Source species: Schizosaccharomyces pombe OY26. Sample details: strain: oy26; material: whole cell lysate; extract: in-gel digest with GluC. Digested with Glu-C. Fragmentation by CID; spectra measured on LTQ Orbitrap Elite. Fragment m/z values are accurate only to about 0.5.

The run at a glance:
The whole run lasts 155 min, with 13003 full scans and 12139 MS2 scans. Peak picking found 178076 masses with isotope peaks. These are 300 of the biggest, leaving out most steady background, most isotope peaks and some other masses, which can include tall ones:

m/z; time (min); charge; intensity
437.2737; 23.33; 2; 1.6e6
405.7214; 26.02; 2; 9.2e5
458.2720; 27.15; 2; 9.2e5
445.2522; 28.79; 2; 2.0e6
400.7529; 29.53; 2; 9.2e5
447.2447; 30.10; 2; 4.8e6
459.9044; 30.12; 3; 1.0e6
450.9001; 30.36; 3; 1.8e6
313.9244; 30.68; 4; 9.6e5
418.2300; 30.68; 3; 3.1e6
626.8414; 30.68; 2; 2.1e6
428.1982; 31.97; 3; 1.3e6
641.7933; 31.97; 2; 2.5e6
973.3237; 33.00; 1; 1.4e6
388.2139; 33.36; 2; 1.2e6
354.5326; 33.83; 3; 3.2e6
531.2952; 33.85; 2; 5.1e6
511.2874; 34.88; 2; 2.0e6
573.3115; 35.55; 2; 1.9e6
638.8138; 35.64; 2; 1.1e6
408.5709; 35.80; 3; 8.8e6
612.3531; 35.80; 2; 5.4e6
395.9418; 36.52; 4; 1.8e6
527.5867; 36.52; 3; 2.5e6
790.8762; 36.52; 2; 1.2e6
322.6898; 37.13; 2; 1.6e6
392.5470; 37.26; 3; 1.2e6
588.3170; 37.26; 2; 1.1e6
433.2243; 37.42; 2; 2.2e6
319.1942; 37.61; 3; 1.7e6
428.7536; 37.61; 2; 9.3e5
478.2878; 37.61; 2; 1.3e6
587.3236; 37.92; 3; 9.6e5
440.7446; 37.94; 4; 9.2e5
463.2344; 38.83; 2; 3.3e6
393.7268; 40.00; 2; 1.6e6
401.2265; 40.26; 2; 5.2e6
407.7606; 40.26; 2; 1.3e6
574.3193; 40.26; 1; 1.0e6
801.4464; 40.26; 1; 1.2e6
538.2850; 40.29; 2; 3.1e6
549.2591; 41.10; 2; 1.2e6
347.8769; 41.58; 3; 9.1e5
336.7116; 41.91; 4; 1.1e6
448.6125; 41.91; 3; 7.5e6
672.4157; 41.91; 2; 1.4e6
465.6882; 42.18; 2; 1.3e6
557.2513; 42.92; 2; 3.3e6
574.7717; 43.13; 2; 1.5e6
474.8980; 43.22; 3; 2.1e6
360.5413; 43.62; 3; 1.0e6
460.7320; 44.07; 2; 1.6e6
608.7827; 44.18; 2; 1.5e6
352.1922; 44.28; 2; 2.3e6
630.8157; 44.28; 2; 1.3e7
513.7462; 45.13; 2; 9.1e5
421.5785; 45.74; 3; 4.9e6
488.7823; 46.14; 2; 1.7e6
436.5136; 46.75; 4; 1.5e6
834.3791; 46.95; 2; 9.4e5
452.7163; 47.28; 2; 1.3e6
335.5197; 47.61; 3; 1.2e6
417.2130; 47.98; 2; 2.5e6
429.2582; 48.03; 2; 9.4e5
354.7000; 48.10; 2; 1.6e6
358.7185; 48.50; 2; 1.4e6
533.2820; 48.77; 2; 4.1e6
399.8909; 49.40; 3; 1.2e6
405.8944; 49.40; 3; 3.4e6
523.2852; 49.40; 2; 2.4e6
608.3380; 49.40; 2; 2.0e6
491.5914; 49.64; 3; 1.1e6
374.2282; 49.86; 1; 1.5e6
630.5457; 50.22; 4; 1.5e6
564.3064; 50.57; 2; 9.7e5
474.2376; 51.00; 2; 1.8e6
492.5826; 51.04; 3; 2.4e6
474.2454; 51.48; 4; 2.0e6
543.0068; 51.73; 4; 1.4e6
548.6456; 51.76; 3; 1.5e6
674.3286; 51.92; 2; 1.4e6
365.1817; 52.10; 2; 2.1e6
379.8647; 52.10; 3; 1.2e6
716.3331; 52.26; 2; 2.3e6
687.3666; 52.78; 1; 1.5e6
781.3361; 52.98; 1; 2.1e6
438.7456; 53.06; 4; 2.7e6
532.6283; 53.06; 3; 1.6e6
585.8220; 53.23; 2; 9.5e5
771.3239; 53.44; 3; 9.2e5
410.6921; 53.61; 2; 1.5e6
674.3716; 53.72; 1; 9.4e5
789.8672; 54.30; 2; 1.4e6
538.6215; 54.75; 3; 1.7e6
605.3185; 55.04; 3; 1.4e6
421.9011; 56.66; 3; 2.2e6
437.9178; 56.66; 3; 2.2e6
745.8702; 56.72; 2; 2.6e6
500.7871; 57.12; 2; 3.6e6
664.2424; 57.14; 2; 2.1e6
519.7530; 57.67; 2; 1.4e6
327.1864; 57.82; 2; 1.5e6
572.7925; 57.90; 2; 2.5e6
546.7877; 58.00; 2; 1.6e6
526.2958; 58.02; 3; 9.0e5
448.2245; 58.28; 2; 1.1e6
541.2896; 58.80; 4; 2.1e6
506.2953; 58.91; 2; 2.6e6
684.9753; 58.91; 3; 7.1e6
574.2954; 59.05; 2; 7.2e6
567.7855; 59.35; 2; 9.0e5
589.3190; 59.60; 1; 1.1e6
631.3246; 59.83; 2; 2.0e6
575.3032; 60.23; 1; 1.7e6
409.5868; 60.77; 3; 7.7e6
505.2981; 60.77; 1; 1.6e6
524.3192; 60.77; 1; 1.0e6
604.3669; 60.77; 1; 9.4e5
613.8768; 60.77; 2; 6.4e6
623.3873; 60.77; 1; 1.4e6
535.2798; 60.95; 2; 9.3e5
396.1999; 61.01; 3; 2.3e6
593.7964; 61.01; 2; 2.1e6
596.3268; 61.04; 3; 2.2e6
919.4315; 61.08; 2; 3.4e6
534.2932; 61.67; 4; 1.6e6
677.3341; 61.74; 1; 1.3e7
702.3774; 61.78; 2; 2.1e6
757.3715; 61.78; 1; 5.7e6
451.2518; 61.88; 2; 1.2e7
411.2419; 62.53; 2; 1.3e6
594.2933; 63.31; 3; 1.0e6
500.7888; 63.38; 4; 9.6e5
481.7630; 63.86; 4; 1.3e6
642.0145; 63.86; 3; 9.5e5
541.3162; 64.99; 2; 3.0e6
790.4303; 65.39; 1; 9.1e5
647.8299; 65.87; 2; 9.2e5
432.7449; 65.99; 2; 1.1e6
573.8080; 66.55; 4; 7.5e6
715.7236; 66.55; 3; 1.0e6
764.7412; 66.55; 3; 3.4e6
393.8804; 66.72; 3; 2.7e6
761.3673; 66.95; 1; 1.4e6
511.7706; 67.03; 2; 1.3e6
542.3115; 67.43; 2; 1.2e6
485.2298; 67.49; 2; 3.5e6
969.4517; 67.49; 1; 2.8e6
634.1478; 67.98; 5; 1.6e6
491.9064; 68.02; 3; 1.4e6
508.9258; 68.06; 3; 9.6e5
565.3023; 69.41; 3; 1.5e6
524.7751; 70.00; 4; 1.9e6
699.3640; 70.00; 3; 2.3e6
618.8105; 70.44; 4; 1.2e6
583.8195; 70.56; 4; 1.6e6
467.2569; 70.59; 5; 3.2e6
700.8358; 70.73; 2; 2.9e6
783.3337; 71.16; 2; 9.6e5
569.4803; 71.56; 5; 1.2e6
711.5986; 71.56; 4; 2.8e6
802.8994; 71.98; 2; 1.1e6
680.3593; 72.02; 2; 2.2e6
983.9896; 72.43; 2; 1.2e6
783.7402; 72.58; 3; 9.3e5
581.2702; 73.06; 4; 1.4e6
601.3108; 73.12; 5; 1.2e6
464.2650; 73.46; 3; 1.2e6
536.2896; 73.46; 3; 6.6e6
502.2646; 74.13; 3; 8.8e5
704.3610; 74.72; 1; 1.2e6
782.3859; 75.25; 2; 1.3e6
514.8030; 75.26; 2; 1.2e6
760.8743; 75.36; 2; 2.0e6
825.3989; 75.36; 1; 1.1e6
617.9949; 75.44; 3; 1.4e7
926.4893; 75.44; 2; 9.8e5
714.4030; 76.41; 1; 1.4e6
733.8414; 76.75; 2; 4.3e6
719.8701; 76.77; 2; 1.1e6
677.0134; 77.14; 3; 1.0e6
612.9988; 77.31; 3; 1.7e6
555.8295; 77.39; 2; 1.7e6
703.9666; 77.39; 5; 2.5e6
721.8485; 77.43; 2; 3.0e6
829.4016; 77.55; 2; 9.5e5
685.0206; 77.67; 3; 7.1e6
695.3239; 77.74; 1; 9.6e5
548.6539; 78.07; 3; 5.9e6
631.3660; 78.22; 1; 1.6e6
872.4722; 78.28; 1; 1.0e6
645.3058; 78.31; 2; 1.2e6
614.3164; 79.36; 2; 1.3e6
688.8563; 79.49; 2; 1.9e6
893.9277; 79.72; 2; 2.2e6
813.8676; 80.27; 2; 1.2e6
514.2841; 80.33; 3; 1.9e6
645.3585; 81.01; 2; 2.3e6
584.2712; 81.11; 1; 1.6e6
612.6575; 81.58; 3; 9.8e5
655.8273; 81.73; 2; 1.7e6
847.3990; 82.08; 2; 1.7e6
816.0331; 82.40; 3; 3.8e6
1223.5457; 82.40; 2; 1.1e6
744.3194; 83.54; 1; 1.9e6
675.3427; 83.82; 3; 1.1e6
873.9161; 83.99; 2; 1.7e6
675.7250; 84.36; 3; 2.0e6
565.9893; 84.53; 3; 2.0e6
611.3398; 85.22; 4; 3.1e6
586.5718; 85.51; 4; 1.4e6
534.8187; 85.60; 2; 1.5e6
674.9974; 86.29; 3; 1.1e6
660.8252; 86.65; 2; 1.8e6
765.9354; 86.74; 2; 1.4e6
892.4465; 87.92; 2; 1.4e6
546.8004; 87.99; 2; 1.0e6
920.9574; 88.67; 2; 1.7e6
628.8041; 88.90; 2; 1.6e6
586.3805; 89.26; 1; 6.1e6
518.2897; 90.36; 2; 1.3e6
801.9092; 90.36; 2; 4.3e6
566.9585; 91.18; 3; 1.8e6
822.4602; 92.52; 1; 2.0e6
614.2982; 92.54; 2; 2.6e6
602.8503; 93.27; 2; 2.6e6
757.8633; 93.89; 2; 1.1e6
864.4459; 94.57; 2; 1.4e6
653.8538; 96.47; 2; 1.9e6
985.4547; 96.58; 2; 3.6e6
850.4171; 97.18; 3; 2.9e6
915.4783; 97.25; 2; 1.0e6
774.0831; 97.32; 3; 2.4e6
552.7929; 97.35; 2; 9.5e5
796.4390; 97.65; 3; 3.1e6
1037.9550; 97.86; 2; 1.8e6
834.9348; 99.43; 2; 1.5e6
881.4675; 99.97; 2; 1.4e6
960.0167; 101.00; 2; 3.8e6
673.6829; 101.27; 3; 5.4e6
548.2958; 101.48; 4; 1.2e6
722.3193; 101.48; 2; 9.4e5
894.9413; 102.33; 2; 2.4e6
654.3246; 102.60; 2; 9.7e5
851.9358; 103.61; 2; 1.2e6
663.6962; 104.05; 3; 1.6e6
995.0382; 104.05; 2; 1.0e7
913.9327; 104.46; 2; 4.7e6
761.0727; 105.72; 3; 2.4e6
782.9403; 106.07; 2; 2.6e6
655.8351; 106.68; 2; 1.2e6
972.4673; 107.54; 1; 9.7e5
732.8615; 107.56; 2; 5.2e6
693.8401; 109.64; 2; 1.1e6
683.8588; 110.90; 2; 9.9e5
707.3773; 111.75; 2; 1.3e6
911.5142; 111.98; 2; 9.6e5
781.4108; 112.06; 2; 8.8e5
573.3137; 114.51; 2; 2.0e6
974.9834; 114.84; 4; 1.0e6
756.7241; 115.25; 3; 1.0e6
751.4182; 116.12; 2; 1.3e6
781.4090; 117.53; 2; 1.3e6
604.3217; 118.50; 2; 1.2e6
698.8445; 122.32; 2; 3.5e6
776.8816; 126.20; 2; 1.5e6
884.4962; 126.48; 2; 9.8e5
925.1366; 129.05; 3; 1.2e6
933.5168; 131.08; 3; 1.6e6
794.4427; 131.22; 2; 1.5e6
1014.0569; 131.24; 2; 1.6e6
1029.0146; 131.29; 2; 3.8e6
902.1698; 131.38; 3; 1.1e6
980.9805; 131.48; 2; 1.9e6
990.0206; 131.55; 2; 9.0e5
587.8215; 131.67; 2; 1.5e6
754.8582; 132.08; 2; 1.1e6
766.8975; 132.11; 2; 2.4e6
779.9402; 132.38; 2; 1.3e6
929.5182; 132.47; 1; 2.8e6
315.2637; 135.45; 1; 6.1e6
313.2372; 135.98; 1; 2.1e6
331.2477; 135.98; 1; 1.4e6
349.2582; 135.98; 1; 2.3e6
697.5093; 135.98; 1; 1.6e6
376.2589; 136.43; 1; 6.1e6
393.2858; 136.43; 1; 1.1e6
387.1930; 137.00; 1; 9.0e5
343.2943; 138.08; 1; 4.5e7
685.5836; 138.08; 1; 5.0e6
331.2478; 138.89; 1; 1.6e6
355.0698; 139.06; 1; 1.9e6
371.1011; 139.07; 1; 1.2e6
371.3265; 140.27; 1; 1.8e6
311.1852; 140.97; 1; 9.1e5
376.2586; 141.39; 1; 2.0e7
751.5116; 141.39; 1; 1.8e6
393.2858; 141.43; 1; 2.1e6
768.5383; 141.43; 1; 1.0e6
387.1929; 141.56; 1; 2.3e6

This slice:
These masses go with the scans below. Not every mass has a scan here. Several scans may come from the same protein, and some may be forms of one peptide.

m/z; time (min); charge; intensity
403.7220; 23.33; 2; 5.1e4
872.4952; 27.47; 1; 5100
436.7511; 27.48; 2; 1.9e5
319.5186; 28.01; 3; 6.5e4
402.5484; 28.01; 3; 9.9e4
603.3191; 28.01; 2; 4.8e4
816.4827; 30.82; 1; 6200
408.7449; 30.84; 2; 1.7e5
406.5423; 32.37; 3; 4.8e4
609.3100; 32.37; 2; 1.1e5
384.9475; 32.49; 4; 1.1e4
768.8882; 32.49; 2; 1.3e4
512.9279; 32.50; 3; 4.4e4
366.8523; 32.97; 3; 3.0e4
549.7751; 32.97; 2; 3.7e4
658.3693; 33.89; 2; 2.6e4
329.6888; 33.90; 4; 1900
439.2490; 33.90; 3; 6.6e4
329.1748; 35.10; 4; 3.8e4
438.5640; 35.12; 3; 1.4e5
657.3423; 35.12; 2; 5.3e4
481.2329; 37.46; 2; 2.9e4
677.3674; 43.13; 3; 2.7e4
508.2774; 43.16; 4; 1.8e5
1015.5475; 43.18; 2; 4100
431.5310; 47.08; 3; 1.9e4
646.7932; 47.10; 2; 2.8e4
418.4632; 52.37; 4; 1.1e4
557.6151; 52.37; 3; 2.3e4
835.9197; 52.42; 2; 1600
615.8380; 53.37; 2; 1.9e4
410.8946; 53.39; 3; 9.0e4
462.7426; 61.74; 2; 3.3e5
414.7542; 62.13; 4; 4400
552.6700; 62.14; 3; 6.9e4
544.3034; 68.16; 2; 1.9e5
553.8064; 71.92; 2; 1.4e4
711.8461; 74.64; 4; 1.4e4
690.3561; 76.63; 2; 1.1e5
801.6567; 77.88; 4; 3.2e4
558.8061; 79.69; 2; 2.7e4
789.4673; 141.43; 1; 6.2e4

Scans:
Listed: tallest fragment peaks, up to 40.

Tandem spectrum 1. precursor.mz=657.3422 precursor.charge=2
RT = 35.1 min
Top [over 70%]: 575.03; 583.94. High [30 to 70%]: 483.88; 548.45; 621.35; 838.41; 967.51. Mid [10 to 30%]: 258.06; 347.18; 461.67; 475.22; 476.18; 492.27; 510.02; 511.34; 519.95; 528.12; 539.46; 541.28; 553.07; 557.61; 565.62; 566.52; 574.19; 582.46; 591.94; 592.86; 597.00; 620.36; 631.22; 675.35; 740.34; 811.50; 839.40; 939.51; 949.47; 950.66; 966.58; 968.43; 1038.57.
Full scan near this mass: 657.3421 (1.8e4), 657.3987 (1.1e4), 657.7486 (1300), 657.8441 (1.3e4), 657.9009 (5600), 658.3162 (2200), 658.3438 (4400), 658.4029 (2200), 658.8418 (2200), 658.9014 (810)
Ions assigned: 347.18 (y3 +KAE), 574.19 (y5 +KV), 675.35 (y6 +T), 838.41 (y7 +Y), 966.58 (y8 +K), 483.88 (y8++), 541.28 (y9++ +D), 591.94 (y10++ +T), 740.34 (b6), 967.51 (b8 +KV), 548.45 (b9++ +K), 583.94 (b10++ +A), 621.35 (b5-H2O), 949.47 (b8-H2O or y8-NH3), 839.40 (y7 M+1), 968.43 (b8 M+1)
Rank 1: MTDKYTKVKAE - 99%
From: Tropomyosin (cdc8, Q02088)

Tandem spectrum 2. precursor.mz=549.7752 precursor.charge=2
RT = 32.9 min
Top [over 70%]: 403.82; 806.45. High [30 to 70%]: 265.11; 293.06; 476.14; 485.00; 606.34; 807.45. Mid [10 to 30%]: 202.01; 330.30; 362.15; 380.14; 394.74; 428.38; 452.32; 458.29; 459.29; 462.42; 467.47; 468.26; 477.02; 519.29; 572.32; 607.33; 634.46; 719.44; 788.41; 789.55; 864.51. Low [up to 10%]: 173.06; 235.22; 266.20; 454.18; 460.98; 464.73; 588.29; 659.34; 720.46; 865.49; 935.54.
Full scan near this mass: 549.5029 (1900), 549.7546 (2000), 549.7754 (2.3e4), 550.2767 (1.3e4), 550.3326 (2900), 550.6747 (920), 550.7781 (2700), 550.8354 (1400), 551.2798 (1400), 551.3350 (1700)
Ions assigned: 235.22 (y2 +SE), 519.29 (y4 +RK), 606.34 (y5 +S), 719.44 (y6 +L), 806.45 (y7 +S), 403.82 (y7++), 935.54 (y8 +E), 468.26 (y8++), 293.06 (b2 +YE), 380.14 (b3 +S), 864.51 (b7), 588.29 (y5-H2O), 788.41 (y7-H2O), 394.74 (y7-H2O++), 459.29 (y8-H2O++), 362.15 (b3-H2O), 265.11 (a2), 607.33 (y5 M+1), 720.46 (y6 M+1), 807.45 (y7 M+1), 865.49 (b7 M+1)
Rank 1: YESLSRKSE - 99%
From: Tropomyosin (cdc8, Q02088)

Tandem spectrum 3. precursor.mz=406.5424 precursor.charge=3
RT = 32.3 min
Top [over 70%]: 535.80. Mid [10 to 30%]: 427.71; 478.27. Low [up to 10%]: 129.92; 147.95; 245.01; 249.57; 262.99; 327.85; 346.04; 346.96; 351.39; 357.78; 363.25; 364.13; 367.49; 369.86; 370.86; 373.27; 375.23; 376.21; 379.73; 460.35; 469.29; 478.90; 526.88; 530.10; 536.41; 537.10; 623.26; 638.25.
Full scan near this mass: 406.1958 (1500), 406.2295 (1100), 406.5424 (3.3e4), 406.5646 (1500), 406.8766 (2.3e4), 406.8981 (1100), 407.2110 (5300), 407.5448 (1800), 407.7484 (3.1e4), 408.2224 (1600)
Ions assigned: 147.95 (y1 +E), 327.85 (b6++), 427.71 (b8++ +AE), 478.27 (b9++ +T), 535.80 (b10++ +D), 129.92 (y1-H2O), 245.01 (y2-H2O), 469.29 (b9-H2O++), 526.88 (b10-H2O++)
Rank 1: KINAARAETDE - 99%
From: Tropomyosin (cdc8, Q02088)

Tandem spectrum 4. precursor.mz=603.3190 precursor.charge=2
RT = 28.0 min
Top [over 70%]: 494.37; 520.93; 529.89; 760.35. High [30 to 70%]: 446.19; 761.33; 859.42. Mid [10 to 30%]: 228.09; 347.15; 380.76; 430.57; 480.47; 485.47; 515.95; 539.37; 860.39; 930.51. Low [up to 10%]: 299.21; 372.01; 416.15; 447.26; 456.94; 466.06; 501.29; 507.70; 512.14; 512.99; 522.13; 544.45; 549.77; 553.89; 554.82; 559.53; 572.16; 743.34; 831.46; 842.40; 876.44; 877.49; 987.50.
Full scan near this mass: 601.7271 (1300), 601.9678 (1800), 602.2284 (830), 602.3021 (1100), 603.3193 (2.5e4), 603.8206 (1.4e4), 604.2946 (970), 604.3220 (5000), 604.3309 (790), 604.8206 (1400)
Ions assigned: 347.15 (y3 +KAE), 446.19 (y4 +V), 539.37 (y9++), 416.15 (b3 +KMR), 760.35 (b6 +QTD), 380.76 (b6++), 859.42 (b7 +V), 987.50 (b8 +K), 494.37 (b8++), 529.89 (b9++ +A), 743.34 (b6-NH3), 842.40 (b7-NH3), 831.46 (a7), 447.26 (y4 M+1), 761.33 (b6 M+1), 860.39 (b7 M+1)
Rank 1: KMRQTDVKAE - 99%
From: Tropomyosin (cdc8, Q02088)

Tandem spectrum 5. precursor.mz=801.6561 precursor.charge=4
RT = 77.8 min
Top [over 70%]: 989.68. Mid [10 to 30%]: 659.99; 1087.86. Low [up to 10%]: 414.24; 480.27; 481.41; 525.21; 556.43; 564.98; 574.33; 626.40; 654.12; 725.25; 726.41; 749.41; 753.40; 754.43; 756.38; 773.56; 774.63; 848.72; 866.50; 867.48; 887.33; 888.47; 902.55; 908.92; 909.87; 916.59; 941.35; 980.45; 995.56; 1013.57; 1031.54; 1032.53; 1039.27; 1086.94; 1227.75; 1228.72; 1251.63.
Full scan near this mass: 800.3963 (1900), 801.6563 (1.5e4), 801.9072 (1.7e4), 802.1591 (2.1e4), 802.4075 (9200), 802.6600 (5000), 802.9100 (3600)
Ions assigned: 480.27 (y4), 753.40 (y7 +GTD), 866.50 (y8 +I), 1251.63 (y11 +PC[Carbamidomethyl]K), 626.40 (y11++), 659.99 (y18+++), 1031.54 (b9), 1227.75 (b11 +PV), 1013.57 (b9-H2O), 867.48 (y8 M+1), 1032.53 (b9 M+1), 1228.72 (b11 M+1)
Rank 1: [Acetyl]-SSQLKSTWAPVPSTKPSQPC[Carbamidomethyl]KIGTDFKGE - 90%
From: Uncharacterized WD repeat-containing protein C9G1.05 (SPAC9G1.05, O14301)

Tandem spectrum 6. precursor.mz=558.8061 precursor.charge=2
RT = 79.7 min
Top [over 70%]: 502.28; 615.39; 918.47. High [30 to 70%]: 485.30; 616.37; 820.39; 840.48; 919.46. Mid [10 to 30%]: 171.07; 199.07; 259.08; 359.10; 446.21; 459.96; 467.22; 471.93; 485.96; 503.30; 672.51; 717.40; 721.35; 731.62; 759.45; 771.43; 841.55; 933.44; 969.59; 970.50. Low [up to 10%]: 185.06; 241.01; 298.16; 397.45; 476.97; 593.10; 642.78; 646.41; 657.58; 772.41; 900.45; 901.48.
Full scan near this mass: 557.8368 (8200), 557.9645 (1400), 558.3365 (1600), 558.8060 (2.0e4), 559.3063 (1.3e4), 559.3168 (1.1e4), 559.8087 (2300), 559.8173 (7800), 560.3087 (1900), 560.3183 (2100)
Ions assigned: 771.43 (y6), 918.47 (y7 +F), 459.96 (y7++), 199.07 (b2 +VV), 840.48 (b7), 969.59 (b8 +E), 259.08 (y2-H2O), 900.45 (y7-H2O), 901.48 (y7-NH3), 171.07 (a2), 485.30 (b8++ or b4-NH3), 502.28 (y4 or b4), 615.39 (y5 or b5), 772.41 (y6 M+1), 841.55 (b7 M+1), 919.46 (y7 M+1)
Rank 1: VVFRLPQEE - 99%
From: Importin subunit beta-5 (kap114, Q10297)

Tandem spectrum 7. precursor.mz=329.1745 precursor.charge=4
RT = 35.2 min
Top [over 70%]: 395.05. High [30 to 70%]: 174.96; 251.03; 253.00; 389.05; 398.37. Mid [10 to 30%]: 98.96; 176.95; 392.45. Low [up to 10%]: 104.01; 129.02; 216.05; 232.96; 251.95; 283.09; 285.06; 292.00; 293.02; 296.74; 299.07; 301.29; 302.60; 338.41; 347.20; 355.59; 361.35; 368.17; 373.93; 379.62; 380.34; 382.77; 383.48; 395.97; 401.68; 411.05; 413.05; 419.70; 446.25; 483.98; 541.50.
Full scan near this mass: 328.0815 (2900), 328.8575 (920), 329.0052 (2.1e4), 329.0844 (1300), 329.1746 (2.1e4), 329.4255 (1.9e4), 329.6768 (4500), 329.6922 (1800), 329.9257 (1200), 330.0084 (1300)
Same neutral mass as scan 1, in a different charge state and at about the same time. The peaks in common include scan 1's y3, y8++ and y9++.
Ions assigned: 347.20 (y3 +KAE), 446.25 (y4 +V), 419.70 (y7++ +YTK), 483.98 (y8++ +K), 541.50 (y9++ +D), 395.05 (y10+++ +T)
Rank 1: MTDKYTKVKAE - 99%
From: Tropomyosin (cdc8, Q02088)

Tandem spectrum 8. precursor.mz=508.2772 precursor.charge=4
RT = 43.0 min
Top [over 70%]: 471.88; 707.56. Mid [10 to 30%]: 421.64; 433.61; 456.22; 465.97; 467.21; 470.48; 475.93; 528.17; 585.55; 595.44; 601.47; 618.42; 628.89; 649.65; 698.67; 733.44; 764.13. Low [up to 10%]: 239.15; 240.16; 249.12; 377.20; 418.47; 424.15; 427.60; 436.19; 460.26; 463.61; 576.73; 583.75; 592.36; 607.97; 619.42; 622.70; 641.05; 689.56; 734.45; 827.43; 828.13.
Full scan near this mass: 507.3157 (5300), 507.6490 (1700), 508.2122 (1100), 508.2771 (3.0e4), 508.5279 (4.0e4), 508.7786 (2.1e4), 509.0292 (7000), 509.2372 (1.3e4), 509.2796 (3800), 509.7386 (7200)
Ions assigned: 249.12 (y2 +TE), 377.20 (y3 +K), 618.42 (y5 +IQ), 733.44 (y6 +D), 470.48 (b8++), 528.17 (b9++ +D), 649.65 (b11++ +NE), 433.61 (b11+++), 471.88 (b12+++ +D), 827.43 (b14++ +IQ), 601.47 (y5-NH3 or y15+++), 619.42 (y5 M+1), 734.45 (y6 M+1)
Rank 1: TKQLRLKADNEDIQKTE - 90%
From: Tropomyosin (cdc8, Q02088)

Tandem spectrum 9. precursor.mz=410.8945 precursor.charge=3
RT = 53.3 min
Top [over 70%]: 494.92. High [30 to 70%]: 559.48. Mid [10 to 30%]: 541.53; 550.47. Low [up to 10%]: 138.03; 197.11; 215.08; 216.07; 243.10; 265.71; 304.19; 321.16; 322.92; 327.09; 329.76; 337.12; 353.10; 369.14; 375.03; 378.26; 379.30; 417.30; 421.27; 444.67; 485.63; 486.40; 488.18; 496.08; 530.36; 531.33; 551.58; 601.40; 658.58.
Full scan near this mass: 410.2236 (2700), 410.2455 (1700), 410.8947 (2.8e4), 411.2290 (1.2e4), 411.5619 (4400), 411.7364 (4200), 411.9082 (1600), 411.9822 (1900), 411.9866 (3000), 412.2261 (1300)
Ions assigned: 417.30 (y3 +LRE), 530.36 (y4 +L), 444.67 (y7++ +NDK), 494.92 (y8++ +T), 559.48 (y9++ +E), 243.10 (b2 +LE), 550.47 (y9-H2O++), 215.08 (a2), 531.33 (y4 M+1)
Rank 1: LETNDKLLRE - 99%
From: Tropomyosin (cdc8, Q02088)

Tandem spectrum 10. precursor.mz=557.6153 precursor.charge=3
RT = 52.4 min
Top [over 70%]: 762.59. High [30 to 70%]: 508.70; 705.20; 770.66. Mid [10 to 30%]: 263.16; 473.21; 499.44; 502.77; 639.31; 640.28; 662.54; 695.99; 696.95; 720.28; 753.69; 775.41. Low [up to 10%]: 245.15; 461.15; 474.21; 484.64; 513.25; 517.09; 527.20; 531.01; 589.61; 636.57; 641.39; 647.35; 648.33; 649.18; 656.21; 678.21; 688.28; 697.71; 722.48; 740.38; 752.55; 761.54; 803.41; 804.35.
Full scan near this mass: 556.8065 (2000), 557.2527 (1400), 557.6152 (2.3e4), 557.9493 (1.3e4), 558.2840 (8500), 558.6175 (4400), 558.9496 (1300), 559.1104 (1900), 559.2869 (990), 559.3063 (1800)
Against scan 1, this peptide measures about 357.15 Da heavier. Recurring here: scan 1's b6. Moved by the same mass, divided by the ion's charge: that scan's b10++ to 762.59 (b13++ here), y8++ to 662.54 (y11++ here), y9++ to 720.28 (y12++ here), y10++ to 770.66 (y13++ here).
Ions assigned: 263.16 (y2 +DE), 803.41 (y7), 517.09 (y9++ +TK), 662.54 (y11++ +KY), 720.28 (y12++ +D), 770.66 (y13++ +T), 639.31 (b5), 740.38 (b6 +T), 705.20 (b12++), 762.59 (b13++ +D), 508.70 (b13+++), 245.15 (y2-H2O), 761.54 (y13-H2O++), 722.48 (b6-H2O), 695.99 (b12-H2O++), 753.69 (b13-H2O++), 804.35 (y7 M+1)
Rank 1: MTDKYTKVKAELDE - 99%
From: Tropomyosin (cdc8, Q02088)

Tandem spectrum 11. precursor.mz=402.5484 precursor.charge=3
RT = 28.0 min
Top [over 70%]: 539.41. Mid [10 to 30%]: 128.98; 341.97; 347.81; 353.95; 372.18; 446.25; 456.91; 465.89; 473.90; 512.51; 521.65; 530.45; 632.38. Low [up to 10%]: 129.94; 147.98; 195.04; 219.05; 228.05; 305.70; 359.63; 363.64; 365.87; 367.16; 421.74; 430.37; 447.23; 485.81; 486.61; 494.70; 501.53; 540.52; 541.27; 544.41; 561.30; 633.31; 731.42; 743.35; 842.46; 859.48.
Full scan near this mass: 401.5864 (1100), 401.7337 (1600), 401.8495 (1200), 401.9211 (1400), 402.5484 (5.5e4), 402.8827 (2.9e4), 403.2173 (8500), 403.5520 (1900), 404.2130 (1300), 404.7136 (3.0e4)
Same neutral mass as scan 4, in a different charge state and at about the same time. Recurring here: scan 4's b7, b8++, y4 and y9++.
Ions assigned: 147.98 (y1 +E), 219.05 (y2 +A), 446.25 (y4 +VK), 561.30 (y5 +D), 473.90 (y8++ +RQT), 539.41 (y9++ +M), 544.41 (b4), 859.48 (b7 +TDV), 430.37 (b7++), 494.70 (b8++ +K), 743.35 (b6-NH3), 842.46 (b7-NH3), 372.18 (b6-NH3++ or b6-H2O++), 447.23 (y4 M+1)
Rank 1: KMRQTDVKAE - 99%
From: Tropomyosin (cdc8, Q02088)

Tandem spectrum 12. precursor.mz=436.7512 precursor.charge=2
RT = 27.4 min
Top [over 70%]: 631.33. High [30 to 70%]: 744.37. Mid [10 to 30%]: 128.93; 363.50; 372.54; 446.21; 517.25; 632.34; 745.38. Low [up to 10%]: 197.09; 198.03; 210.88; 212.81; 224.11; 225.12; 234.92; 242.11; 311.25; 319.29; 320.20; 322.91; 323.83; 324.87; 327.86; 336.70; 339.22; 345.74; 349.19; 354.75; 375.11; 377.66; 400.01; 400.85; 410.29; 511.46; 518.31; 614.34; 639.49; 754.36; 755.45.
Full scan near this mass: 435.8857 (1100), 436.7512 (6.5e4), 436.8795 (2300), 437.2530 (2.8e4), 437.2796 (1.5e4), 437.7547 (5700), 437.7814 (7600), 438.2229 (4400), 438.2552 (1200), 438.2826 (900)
Ions assigned: 375.11 (y3 +RAE), 446.21 (y4 +A), 517.25 (y5 +A), 631.33 (y6 +N), 744.37 (y7 +I), 372.54 (y7++), 242.11 (b2 +KI), 614.34 (y6-NH3), 224.11 (b2-H2O), 225.12 (b2-NH3), 339.22 (b3-NH3), 410.29 (b4-NH3), 363.50 (b7++ or y7-H2O++), 518.31 (y5 M+1), 632.34 (y6 M+1), 745.38 (y7 M+1)
Rank 1: KINAARAE - 99%
From: Tropomyosin (cdc8, Q02088)

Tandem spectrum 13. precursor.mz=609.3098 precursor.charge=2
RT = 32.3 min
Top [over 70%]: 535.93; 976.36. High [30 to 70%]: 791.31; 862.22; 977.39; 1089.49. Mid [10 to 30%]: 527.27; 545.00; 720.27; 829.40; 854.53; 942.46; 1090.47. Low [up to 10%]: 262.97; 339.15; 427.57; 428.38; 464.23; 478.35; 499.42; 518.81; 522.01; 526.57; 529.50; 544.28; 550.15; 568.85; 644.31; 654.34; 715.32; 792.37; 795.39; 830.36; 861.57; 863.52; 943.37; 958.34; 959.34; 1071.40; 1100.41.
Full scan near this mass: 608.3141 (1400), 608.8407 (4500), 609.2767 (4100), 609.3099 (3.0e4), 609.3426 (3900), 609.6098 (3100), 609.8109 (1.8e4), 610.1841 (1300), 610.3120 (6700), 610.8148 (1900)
Relative to scan 12, this peptide measures about 345.12 Da heavier. Shifted by that mass: that scan's y3 to 720.27 (y6 here), y4 to 791.31 (y7 here), y5 to 862.22 (y8 here), y6 to 976.36 (y9 here), y7 to 1089.49 (y10 here).
Ions assigned: 262.97 (y2 +DE), 720.27 (y6), 791.31 (y7 +A), 862.22 (y8 +A), 976.36 (y9 +N), 1089.49 (y10 +I), 545.00 (y10++), 654.34 (b6), 854.53 (b8 +AE), 535.93 (b10++ +TD), 958.34 (y9-H2O), 1071.40 (y10-H2O), 339.15 (b3-NH3), 527.27 (b10-NH3++ or b10-H2O++), 792.37 (y7 M+1), 977.39 (y9 M+1), 1090.47 (y10 M+1)
Rank 1: KINAARAETDE - 99%
From: Tropomyosin (cdc8, Q02088)

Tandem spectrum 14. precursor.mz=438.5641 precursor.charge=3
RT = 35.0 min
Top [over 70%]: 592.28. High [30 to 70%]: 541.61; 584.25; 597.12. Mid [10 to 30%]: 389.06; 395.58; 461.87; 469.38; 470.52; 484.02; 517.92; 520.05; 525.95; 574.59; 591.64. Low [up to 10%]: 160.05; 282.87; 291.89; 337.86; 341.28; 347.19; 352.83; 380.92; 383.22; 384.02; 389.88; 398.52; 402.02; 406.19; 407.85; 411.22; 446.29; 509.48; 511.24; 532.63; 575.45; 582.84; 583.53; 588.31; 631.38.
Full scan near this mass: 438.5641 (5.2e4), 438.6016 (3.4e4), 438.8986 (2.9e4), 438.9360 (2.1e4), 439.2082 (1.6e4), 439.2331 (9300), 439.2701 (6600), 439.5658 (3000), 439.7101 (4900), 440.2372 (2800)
Same neutral mass as scan 1, in a different charge state and at about the same time. Recurring here: scan 1's b10++, y3, y8++, y9++ and y10++.
Ions assigned: 347.19 (y3 +KAE), 446.29 (y4 +V), 484.02 (y8++), 541.61 (y9++ +D), 592.28 (y10++ +T), 584.25 (b10++), 582.84 (y10-H2O++)
Rank 1: MTDKYTKVKAE - 99%
From: Tropomyosin (cdc8, Q02088)

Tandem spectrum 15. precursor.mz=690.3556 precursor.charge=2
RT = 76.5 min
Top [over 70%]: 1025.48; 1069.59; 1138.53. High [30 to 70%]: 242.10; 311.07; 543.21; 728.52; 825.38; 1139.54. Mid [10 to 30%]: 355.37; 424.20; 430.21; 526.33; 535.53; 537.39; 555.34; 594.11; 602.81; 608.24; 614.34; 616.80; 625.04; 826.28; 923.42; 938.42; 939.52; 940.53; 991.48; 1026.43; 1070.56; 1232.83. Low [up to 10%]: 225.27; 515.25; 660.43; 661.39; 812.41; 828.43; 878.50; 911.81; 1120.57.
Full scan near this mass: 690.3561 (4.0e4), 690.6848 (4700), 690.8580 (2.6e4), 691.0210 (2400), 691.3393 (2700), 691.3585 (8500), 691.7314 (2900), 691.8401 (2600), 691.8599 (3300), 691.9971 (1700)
Ions assigned: 311.07 (y2 +YE), 825.38 (y6), 938.42 (y7 +L), 1025.48 (y8 +S), 1138.53 (y9 +L), 242.10 (b2 +LQ), 355.37 (b3 +L), 555.34 (b5 +SL), 812.41 (b7 +KE), 940.53 (b8 +Q), 1069.59 (b9 +E), 535.53 (b9++), 616.80 (b10++ +Y), 1120.57 (y9-H2O), 424.20 (b4-H2O), 537.39 (b5-H2O), 923.42 (b8-NH3), 826.28 (y6 M+1), 939.52 (y7 M+1), 1026.43 (y8 M+1), 1070.56 (b9 M+1), 1139.54 (y9 M+1)
Rank 1: LQLSLKEQEYE - 99%
From: Tropomyosin (cdc8, Q02088)

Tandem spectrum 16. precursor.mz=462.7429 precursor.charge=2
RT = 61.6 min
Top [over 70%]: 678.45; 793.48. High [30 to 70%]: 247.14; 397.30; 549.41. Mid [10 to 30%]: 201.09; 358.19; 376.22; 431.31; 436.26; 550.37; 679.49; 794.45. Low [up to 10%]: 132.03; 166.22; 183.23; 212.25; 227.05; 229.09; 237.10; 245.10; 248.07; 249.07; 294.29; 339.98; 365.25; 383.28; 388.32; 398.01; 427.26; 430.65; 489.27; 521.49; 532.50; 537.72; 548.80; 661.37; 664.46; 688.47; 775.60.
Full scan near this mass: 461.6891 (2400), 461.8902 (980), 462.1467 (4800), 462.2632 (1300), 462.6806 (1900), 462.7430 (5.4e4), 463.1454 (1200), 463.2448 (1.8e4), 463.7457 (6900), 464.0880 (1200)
Ions assigned: 132.03 (y1 +L), 247.14 (y2 +D), 376.22 (y3 +E), 489.27 (y4 +L), 688.47 (y6 +QA), 237.10 (b2 +VH), 365.25 (b3 +Q), 436.26 (b4 +A), 549.41 (b5 +L), 678.45 (b6 +E), 339.98 (b6++), 793.48 (b7 +D), 397.30 (b7++), 229.09 (y2-H2O), 358.19 (y3-H2O), 661.37 (b6-NH3), 388.32 (b7-H2O++), 550.37 (b5 M+1), 679.49 (b6 M+1), 794.45 (b7 M+1)
Rank 1: VHQALEDL - 99%
From: Tropomyosin (cdc8, Q02088)

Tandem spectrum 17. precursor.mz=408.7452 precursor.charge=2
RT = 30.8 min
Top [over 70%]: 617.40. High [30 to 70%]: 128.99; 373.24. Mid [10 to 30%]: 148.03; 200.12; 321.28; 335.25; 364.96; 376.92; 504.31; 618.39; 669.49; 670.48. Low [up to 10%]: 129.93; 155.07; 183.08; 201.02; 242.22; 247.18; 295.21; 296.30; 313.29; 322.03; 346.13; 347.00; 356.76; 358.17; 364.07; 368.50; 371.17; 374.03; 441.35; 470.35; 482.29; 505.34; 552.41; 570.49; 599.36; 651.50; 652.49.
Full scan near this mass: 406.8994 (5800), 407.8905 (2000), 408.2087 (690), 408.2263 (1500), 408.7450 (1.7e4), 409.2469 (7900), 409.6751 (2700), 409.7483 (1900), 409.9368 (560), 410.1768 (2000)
Ions assigned: 148.03 (y1 +E), 247.18 (y2 +V), 504.31 (y4 +KE), 617.40 (y5 +L), 373.24 (y6++ +K), 200.12 (b2 +AK), 313.29 (b3 +L), 441.35 (b4 +K), 570.49 (b5 +E), 669.49 (b6 +V), 335.25 (b6++), 358.17 (y3-H2O), 599.36 (y5-H2O), 183.08 (b2-NH3), 295.21 (b3-H2O), 552.41 (b5-H2O), 651.50 (b6-H2O), 505.34 (y4 M+1), 618.39 (y5 M+1), 670.48 (b6 M+1)
Rank 1: AKLKEVE - 99%
From: Tropomyosin (cdc8, Q02088)

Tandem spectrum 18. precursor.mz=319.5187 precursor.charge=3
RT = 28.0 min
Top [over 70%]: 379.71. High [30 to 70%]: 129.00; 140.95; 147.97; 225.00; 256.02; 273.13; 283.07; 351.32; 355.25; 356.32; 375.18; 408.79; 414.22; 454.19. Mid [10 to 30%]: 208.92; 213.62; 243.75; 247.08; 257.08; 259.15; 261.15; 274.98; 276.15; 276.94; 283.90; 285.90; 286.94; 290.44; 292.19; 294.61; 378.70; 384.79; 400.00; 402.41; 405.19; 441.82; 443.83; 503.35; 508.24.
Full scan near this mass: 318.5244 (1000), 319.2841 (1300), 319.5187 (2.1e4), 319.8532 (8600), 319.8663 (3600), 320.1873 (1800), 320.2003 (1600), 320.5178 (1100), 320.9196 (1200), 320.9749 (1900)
Ions assigned: 147.97 (y1 +E), 503.35 (y4 +LNQ), 355.25 (b3 +LLQ), 454.19 (b4 +V), 405.19 (b7++ +LNQ), 259.15 (y2-NH3)
Rank 1: LLQVLNQE - 45%
From: Importin subunit beta-5 (kap114, Q10297), if the peptide is right

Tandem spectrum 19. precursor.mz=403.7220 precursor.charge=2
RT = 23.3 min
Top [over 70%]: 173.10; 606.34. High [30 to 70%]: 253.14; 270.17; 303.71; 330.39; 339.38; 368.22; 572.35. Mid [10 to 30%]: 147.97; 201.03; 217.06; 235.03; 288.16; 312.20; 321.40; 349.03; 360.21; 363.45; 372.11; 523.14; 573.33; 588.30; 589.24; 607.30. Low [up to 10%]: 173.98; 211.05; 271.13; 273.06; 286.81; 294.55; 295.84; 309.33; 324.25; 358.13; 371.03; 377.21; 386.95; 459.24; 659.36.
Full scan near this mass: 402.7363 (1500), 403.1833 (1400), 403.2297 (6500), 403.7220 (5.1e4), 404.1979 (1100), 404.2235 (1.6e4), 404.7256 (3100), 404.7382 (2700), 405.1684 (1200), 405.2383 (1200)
Against scan 2, this peptide measures about 292.11 Da lighter. The peaks in common include that scan's y2 and y5. Moved by the same mass: that scan's b7 to 572.35 (b5 here).
Ions assigned: 147.97 (y1 +E), 235.03 (y2 +S), 606.34 (y5 +SRK), 303.71 (y5++), 360.21 (y6++ +L), 201.03 (b2 +SL), 288.16 (b3 +S), 572.35 (b5 +RK), 286.81 (b5++), 659.36 (b6 +S), 330.39 (b6++), 217.06 (y2-H2O), 588.30 (y5-H2O), 589.24 (y5-NH3), 270.17 (b3-H2O), 173.10 (a2), 573.33 (b5 M+1), 607.30 (y5 M+1)
Rank 1: SLSRKSE - 99%
From: Tropomyosin (cdc8, Q02088)

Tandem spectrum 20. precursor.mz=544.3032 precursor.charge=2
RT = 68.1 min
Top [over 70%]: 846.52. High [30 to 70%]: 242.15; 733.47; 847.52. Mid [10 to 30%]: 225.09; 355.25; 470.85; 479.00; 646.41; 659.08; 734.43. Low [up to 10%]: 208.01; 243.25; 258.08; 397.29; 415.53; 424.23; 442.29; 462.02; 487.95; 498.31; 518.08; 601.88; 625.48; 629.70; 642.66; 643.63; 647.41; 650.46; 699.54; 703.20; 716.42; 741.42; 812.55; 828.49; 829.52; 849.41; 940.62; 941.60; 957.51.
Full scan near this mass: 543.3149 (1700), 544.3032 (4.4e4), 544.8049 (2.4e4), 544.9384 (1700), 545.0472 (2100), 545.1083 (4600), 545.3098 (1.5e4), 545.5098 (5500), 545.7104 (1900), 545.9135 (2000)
Compared with scan 15, this peptide measures about 292.10 Da lighter. Recurring here: scan 15's b2, b3, b7 and b8. Shifted by that mass, divided by the ion's charge: that scan's b10++ to 470.85 (b8++ here), y7 to 646.41 (y5 here), y8 to 733.47 (y6 here), y9 to 846.52 (y7 here).
Ions assigned: 646.41 (y5), 733.47 (y6 +S), 846.52 (y7 +L), 487.95 (y8++ +Q), 242.15 (b2 +LQ), 355.25 (b3 +L), 442.29 (b4 +S), 812.55 (b7 +LKE), 940.62 (b8 +Q), 470.85 (b8++), 716.42 (y6-NH3), 828.49 (y7-H2O), 829.52 (y7-NH3), 957.51 (y8-NH3), 479.00 (y8-H2O++), 225.09 (b2-NH3), 424.23 (b4-H2O), 647.41 (y5 M+1), 734.43 (y6 M+1), 847.52 (y7 M+1), 941.60 (b8 M+1)
Rank 1: LQLSLKEQE - 99%
From: Tropomyosin (cdc8, Q02088)

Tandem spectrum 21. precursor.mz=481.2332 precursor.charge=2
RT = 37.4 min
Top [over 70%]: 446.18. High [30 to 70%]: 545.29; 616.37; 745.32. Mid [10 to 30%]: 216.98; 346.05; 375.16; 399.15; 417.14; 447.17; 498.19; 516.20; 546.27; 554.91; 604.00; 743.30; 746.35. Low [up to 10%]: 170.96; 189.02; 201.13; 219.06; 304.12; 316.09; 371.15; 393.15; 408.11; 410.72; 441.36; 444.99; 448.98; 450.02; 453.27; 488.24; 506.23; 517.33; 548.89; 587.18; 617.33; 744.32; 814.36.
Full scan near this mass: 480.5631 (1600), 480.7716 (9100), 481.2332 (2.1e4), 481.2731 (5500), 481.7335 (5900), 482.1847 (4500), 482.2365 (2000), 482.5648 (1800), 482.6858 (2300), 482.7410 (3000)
Ions assigned: 219.06 (y2 +AE), 375.16 (y3 +R), 446.18 (y4 +A), 545.29 (y5 +V), 616.37 (y6 +A), 745.32 (y7 +E), 216.98 (b2 +TD), 346.05 (b3 +E), 417.14 (b4 +A), 516.20 (b5 +V), 587.18 (b6 +A), 743.30 (b7 +R), 814.36 (b8 +A), 201.13 (y2-H2O), 399.15 (b4-H2O), 498.19 (b5-H2O), 189.02 (a2), 488.24 (a5), 447.17 (y4 M+1), 517.33 (b5 M+1), 546.27 (y5 M+1), 617.33 (y6 M+1), 744.32 (b7 M+1), 746.35 (y7 M+1)
Rank 1: TDEAVARAE - 99%
From: Tropomyosin (cdc8, Q02088)

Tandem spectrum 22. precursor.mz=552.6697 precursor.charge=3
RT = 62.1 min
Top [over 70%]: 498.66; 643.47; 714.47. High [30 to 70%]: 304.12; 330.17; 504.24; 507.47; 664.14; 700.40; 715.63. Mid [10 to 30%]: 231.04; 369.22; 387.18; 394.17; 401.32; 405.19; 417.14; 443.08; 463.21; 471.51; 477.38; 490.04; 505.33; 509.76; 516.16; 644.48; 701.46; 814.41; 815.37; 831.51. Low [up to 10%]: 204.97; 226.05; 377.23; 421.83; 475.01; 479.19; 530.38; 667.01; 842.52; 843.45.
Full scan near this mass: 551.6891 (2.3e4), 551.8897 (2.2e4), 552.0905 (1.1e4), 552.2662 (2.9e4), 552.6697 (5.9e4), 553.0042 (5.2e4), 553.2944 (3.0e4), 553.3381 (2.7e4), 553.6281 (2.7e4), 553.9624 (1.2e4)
Ions assigned: 304.12 (y2 +RE), 417.14 (y3 +I), 530.38 (y4 +I), 643.47 (y5 +I), 714.47 (y6 +A), 842.52 (y7 +K), 421.83 (y7++), 479.19 (y8++ +N), 369.22 (b3 +RIV), 700.40 (b6 +YPA), 814.41 (b7 +N), 507.47 (b9++ +KA), 701.46 (b6 M+1), 715.63 (y6 M+1), 815.37 (b7 M+1)
Rank 1: RIVYPANKAIIIRE - 99%
From: Uncharacterized WD repeat-containing protein C9G1.05 (SPAC9G1.05, O14301)

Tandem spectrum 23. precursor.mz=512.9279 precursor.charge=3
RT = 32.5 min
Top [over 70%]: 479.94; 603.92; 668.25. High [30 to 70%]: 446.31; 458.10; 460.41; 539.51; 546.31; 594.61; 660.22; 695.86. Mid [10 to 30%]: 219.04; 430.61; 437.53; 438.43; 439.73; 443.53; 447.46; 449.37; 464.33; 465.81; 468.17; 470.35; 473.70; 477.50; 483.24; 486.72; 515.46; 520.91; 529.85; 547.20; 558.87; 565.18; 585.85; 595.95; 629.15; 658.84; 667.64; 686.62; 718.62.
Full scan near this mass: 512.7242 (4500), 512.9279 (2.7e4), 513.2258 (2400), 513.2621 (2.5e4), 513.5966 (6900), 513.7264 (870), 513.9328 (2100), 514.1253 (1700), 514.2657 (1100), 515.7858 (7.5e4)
Against scan 4, the neutral mass is about 331.14 Da heavier. Recurring here: that scan's y4 and y9++. Moved by the same mass, divided by the ion's charge: that scan's b6++ to 546.31 (b9++ here), b8++ to 660.22 (b11++ here), b9++ to 695.86 (b12++ here).
Ions assigned: 219.04 (y2 +AE), 446.31 (y4 +VK), 473.70 (y8++), 539.51 (y9++ +M), 668.25 (y11++ +EK), 718.62 (y12++ +T), 460.41 (b4), 438.43 (b7++ +MRQ), 546.31 (b9++ +TD), 595.95 (b10++ +V), 660.22 (b11++ +K), 695.86 (b12++ +A), 447.46 (y4 M+1)
Rank 1: TTEKMRQTDVKAE - 99%
From: Tropomyosin (cdc8, Q02088)

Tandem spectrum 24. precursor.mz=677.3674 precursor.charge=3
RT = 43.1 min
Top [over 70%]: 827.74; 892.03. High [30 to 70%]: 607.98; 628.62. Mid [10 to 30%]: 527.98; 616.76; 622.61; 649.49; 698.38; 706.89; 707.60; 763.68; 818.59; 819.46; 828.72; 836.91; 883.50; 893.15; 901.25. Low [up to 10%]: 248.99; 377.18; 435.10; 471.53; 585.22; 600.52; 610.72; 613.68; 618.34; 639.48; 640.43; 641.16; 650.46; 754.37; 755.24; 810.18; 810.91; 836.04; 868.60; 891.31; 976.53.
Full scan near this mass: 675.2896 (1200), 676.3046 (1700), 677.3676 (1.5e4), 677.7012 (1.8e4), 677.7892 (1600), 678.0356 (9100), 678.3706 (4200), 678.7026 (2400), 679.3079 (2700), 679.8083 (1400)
The same neutral mass as scan 8, in a different charge state and at about the same time. Recurring here: that scan's b9++, b11++, b14++, y2, y3 and y5.
Ions assigned: 248.99 (y2 +TE), 377.18 (y3 +K), 618.34 (y5 +IQ), 976.53 (y8 +NED), 836.91 (y14++), 901.25 (y15++ +Q), 868.60 (b7), 435.10 (b7++), 527.98 (b9++ +AD), 585.22 (b10++ +N), 649.49 (b11++ +E), 706.89 (b12++ +D), 763.68 (b13++ +I), 827.74 (b14++ +Q), 891.31 (b15++ +K), 628.62 (b16+++ +T), 600.52 (y5-H2O), 754.37 (b13-H2O++), 818.59 (b14-H2O++)
Rank 1: TKQLRLKADNEDIQKTE - 99%
From: Tropomyosin (cdc8, Q02088)

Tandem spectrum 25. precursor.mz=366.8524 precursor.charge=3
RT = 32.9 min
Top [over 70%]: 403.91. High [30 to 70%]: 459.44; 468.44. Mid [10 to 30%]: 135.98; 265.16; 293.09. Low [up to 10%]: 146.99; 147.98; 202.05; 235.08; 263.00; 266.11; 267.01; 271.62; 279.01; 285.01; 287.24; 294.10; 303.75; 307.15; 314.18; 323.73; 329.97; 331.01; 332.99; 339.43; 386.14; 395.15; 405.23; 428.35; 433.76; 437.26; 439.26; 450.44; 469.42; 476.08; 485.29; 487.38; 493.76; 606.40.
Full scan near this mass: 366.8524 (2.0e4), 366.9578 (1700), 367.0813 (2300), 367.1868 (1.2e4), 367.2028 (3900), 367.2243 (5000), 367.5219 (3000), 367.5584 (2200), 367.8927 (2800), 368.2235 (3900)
Same neutral mass as scan 2, at another charge and at about the same time. Recurring here: that scan's b2, y2, y5, y7++ and y8++.
Ions assigned: 235.08 (y2 +SE), 606.40 (y5 +SRK), 303.75 (y5++), 403.91 (y7++ +SL), 468.44 (y8++ +E), 293.09 (b2 +YE), 459.44 (y8-H2O++), 265.16 (a2), 135.98 (imm(Y))
Rank 1: YESLSRKSE - 99%
From: Tropomyosin (cdc8, Q02088)

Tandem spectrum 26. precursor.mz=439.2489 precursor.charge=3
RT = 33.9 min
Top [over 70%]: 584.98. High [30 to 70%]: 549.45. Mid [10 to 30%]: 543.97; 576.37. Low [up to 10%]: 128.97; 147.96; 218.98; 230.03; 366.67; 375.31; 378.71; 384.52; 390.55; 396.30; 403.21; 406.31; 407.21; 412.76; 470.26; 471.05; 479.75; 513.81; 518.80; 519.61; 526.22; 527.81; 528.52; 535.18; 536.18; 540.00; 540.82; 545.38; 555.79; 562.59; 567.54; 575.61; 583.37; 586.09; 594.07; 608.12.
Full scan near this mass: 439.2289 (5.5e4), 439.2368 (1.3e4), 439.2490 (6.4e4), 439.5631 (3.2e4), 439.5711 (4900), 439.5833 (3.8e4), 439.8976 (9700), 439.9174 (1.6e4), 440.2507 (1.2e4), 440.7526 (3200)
Relative to scan 24, this peptide measures about 714.36 Da lighter. Recurring here: that scan's b9++ and b10++. Moved by the same mass, divided by the ion's charge: that scan's y14++ to 479.75 (y8++ here), y15++ to 543.97 (y9++ here).
Ions assigned: 147.96 (y1 +E), 479.75 (y8++), 543.97 (y9++ +Q), 527.81 (b9++), 584.98 (b10++ +N), 576.37 (y5 or b10-NH3++)
Rank 1: TKQLRLKADNE - 99%
From: Tropomyosin (cdc8, Q02088)

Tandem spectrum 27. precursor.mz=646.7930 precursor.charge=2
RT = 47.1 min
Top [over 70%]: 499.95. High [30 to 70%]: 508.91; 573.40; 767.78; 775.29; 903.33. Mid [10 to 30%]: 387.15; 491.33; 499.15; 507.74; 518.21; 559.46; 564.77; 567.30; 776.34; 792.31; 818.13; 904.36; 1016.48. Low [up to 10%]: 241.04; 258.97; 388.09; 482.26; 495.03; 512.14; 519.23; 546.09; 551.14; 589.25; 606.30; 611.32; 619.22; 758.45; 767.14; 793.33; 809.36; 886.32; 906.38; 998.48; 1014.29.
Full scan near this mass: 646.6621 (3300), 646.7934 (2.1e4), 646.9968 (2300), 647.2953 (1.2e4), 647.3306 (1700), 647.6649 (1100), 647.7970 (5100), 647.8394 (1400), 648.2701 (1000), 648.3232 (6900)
Ions assigned: 906.38 (y7), 387.15 (b3 +RDD), 903.33 (b7), 1016.48 (b8 +L), 508.91 (b8++), 573.40 (b9++ +E), 886.32 (b7-NH3), 998.48 (b8-H2O), 619.22 (a5), 518.21 (b4 or y4), 775.29 (y6 or b6), 388.09 (b3 M+1), 904.36 (b7 M+1)
Rank 1: RDDMEQKLEE - 99%
From: Tropomyosin (cdc8, Q02088)

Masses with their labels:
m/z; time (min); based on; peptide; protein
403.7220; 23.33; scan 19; SLSRKSE; cdc8
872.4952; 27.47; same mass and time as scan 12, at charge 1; KINAARAE; cdc8
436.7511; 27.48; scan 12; KINAARAE; cdc8
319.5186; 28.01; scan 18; LLQVLNQE (only a guess); kap114, if the peptide is right
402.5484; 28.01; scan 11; KMRQTDVKAE; cdc8
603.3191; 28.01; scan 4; KMRQTDVKAE; cdc8
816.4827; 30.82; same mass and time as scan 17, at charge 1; AKLKEVE; cdc8
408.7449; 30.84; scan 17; AKLKEVE; cdc8
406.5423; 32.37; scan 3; KINAARAETDE; cdc8
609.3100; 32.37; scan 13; KINAARAETDE; cdc8
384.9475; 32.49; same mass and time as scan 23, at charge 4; TTEKMRQTDVKAE; cdc8
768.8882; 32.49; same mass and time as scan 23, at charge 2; TTEKMRQTDVKAE; cdc8
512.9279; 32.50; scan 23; TTEKMRQTDVKAE; cdc8
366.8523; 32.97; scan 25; YESLSRKSE; cdc8
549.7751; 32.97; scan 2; YESLSRKSE; cdc8
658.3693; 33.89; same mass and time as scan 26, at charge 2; TKQLRLKADNE; cdc8
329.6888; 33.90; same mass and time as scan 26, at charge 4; TKQLRLKADNE; cdc8
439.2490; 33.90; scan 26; TKQLRLKADNE; cdc8
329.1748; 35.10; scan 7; MTDKYTKVKAE; cdc8
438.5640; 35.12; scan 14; MTDKYTKVKAE; cdc8
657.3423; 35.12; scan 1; MTDKYTKVKAE; cdc8
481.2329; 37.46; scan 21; TDEAVARAE; cdc8
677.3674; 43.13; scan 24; TKQLRLKADNEDIQKTE; cdc8
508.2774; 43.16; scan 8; TKQLRLKADNEDIQKTE; cdc8
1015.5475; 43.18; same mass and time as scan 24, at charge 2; TKQLRLKADNEDIQKTE; cdc8
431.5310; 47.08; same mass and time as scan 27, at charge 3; RDDMEQKLEE; cdc8
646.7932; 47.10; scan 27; RDDMEQKLEE; cdc8
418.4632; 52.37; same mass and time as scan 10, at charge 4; MTDKYTKVKAELDE; cdc8
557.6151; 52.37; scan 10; MTDKYTKVKAELDE; cdc8
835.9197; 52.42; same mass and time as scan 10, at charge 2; MTDKYTKVKAELDE; cdc8
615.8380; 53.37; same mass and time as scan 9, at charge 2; LETNDKLLRE; cdc8
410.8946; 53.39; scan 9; LETNDKLLRE; cdc8
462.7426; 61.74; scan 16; VHQALEDL; cdc8
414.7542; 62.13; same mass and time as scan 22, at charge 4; RIVYPANKAIIIRE; SPAC9G1.05
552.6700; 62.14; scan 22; RIVYPANKAIIIRE; SPAC9G1.05
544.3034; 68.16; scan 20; LQLSLKEQE; cdc8
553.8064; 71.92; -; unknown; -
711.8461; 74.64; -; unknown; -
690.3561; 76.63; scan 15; LQLSLKEQEYE; cdc8
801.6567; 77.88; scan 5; [Acetyl]-SSQLKSTWAPVPSTKPSQPC[Carbamidomethyl]KIGTDFKGE; SPAC9G1.05
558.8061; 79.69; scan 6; VVFRLPQEE; kap114
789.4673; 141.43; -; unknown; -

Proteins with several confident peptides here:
- Scans 1, 2, 3, 4, 7, 8, 9, 10, 11, 12, 13, 14, 15, 16, 17, 19, 20, 21, 23, 24, 25, 26 and 27: 17 peptides of Tropomyosin (cdc8, Q02088). These scans cover residues 7-23, 27-51, 64-80, 95-117 and 130-161 of its 161 residues.
- Scans 5 and 22: 2 peptides of Uncharacterized WD repeat-containing protein C9G1.05 (SPAC9G1.05, O14301). These scans cover residues 2-44 of its 595 residues.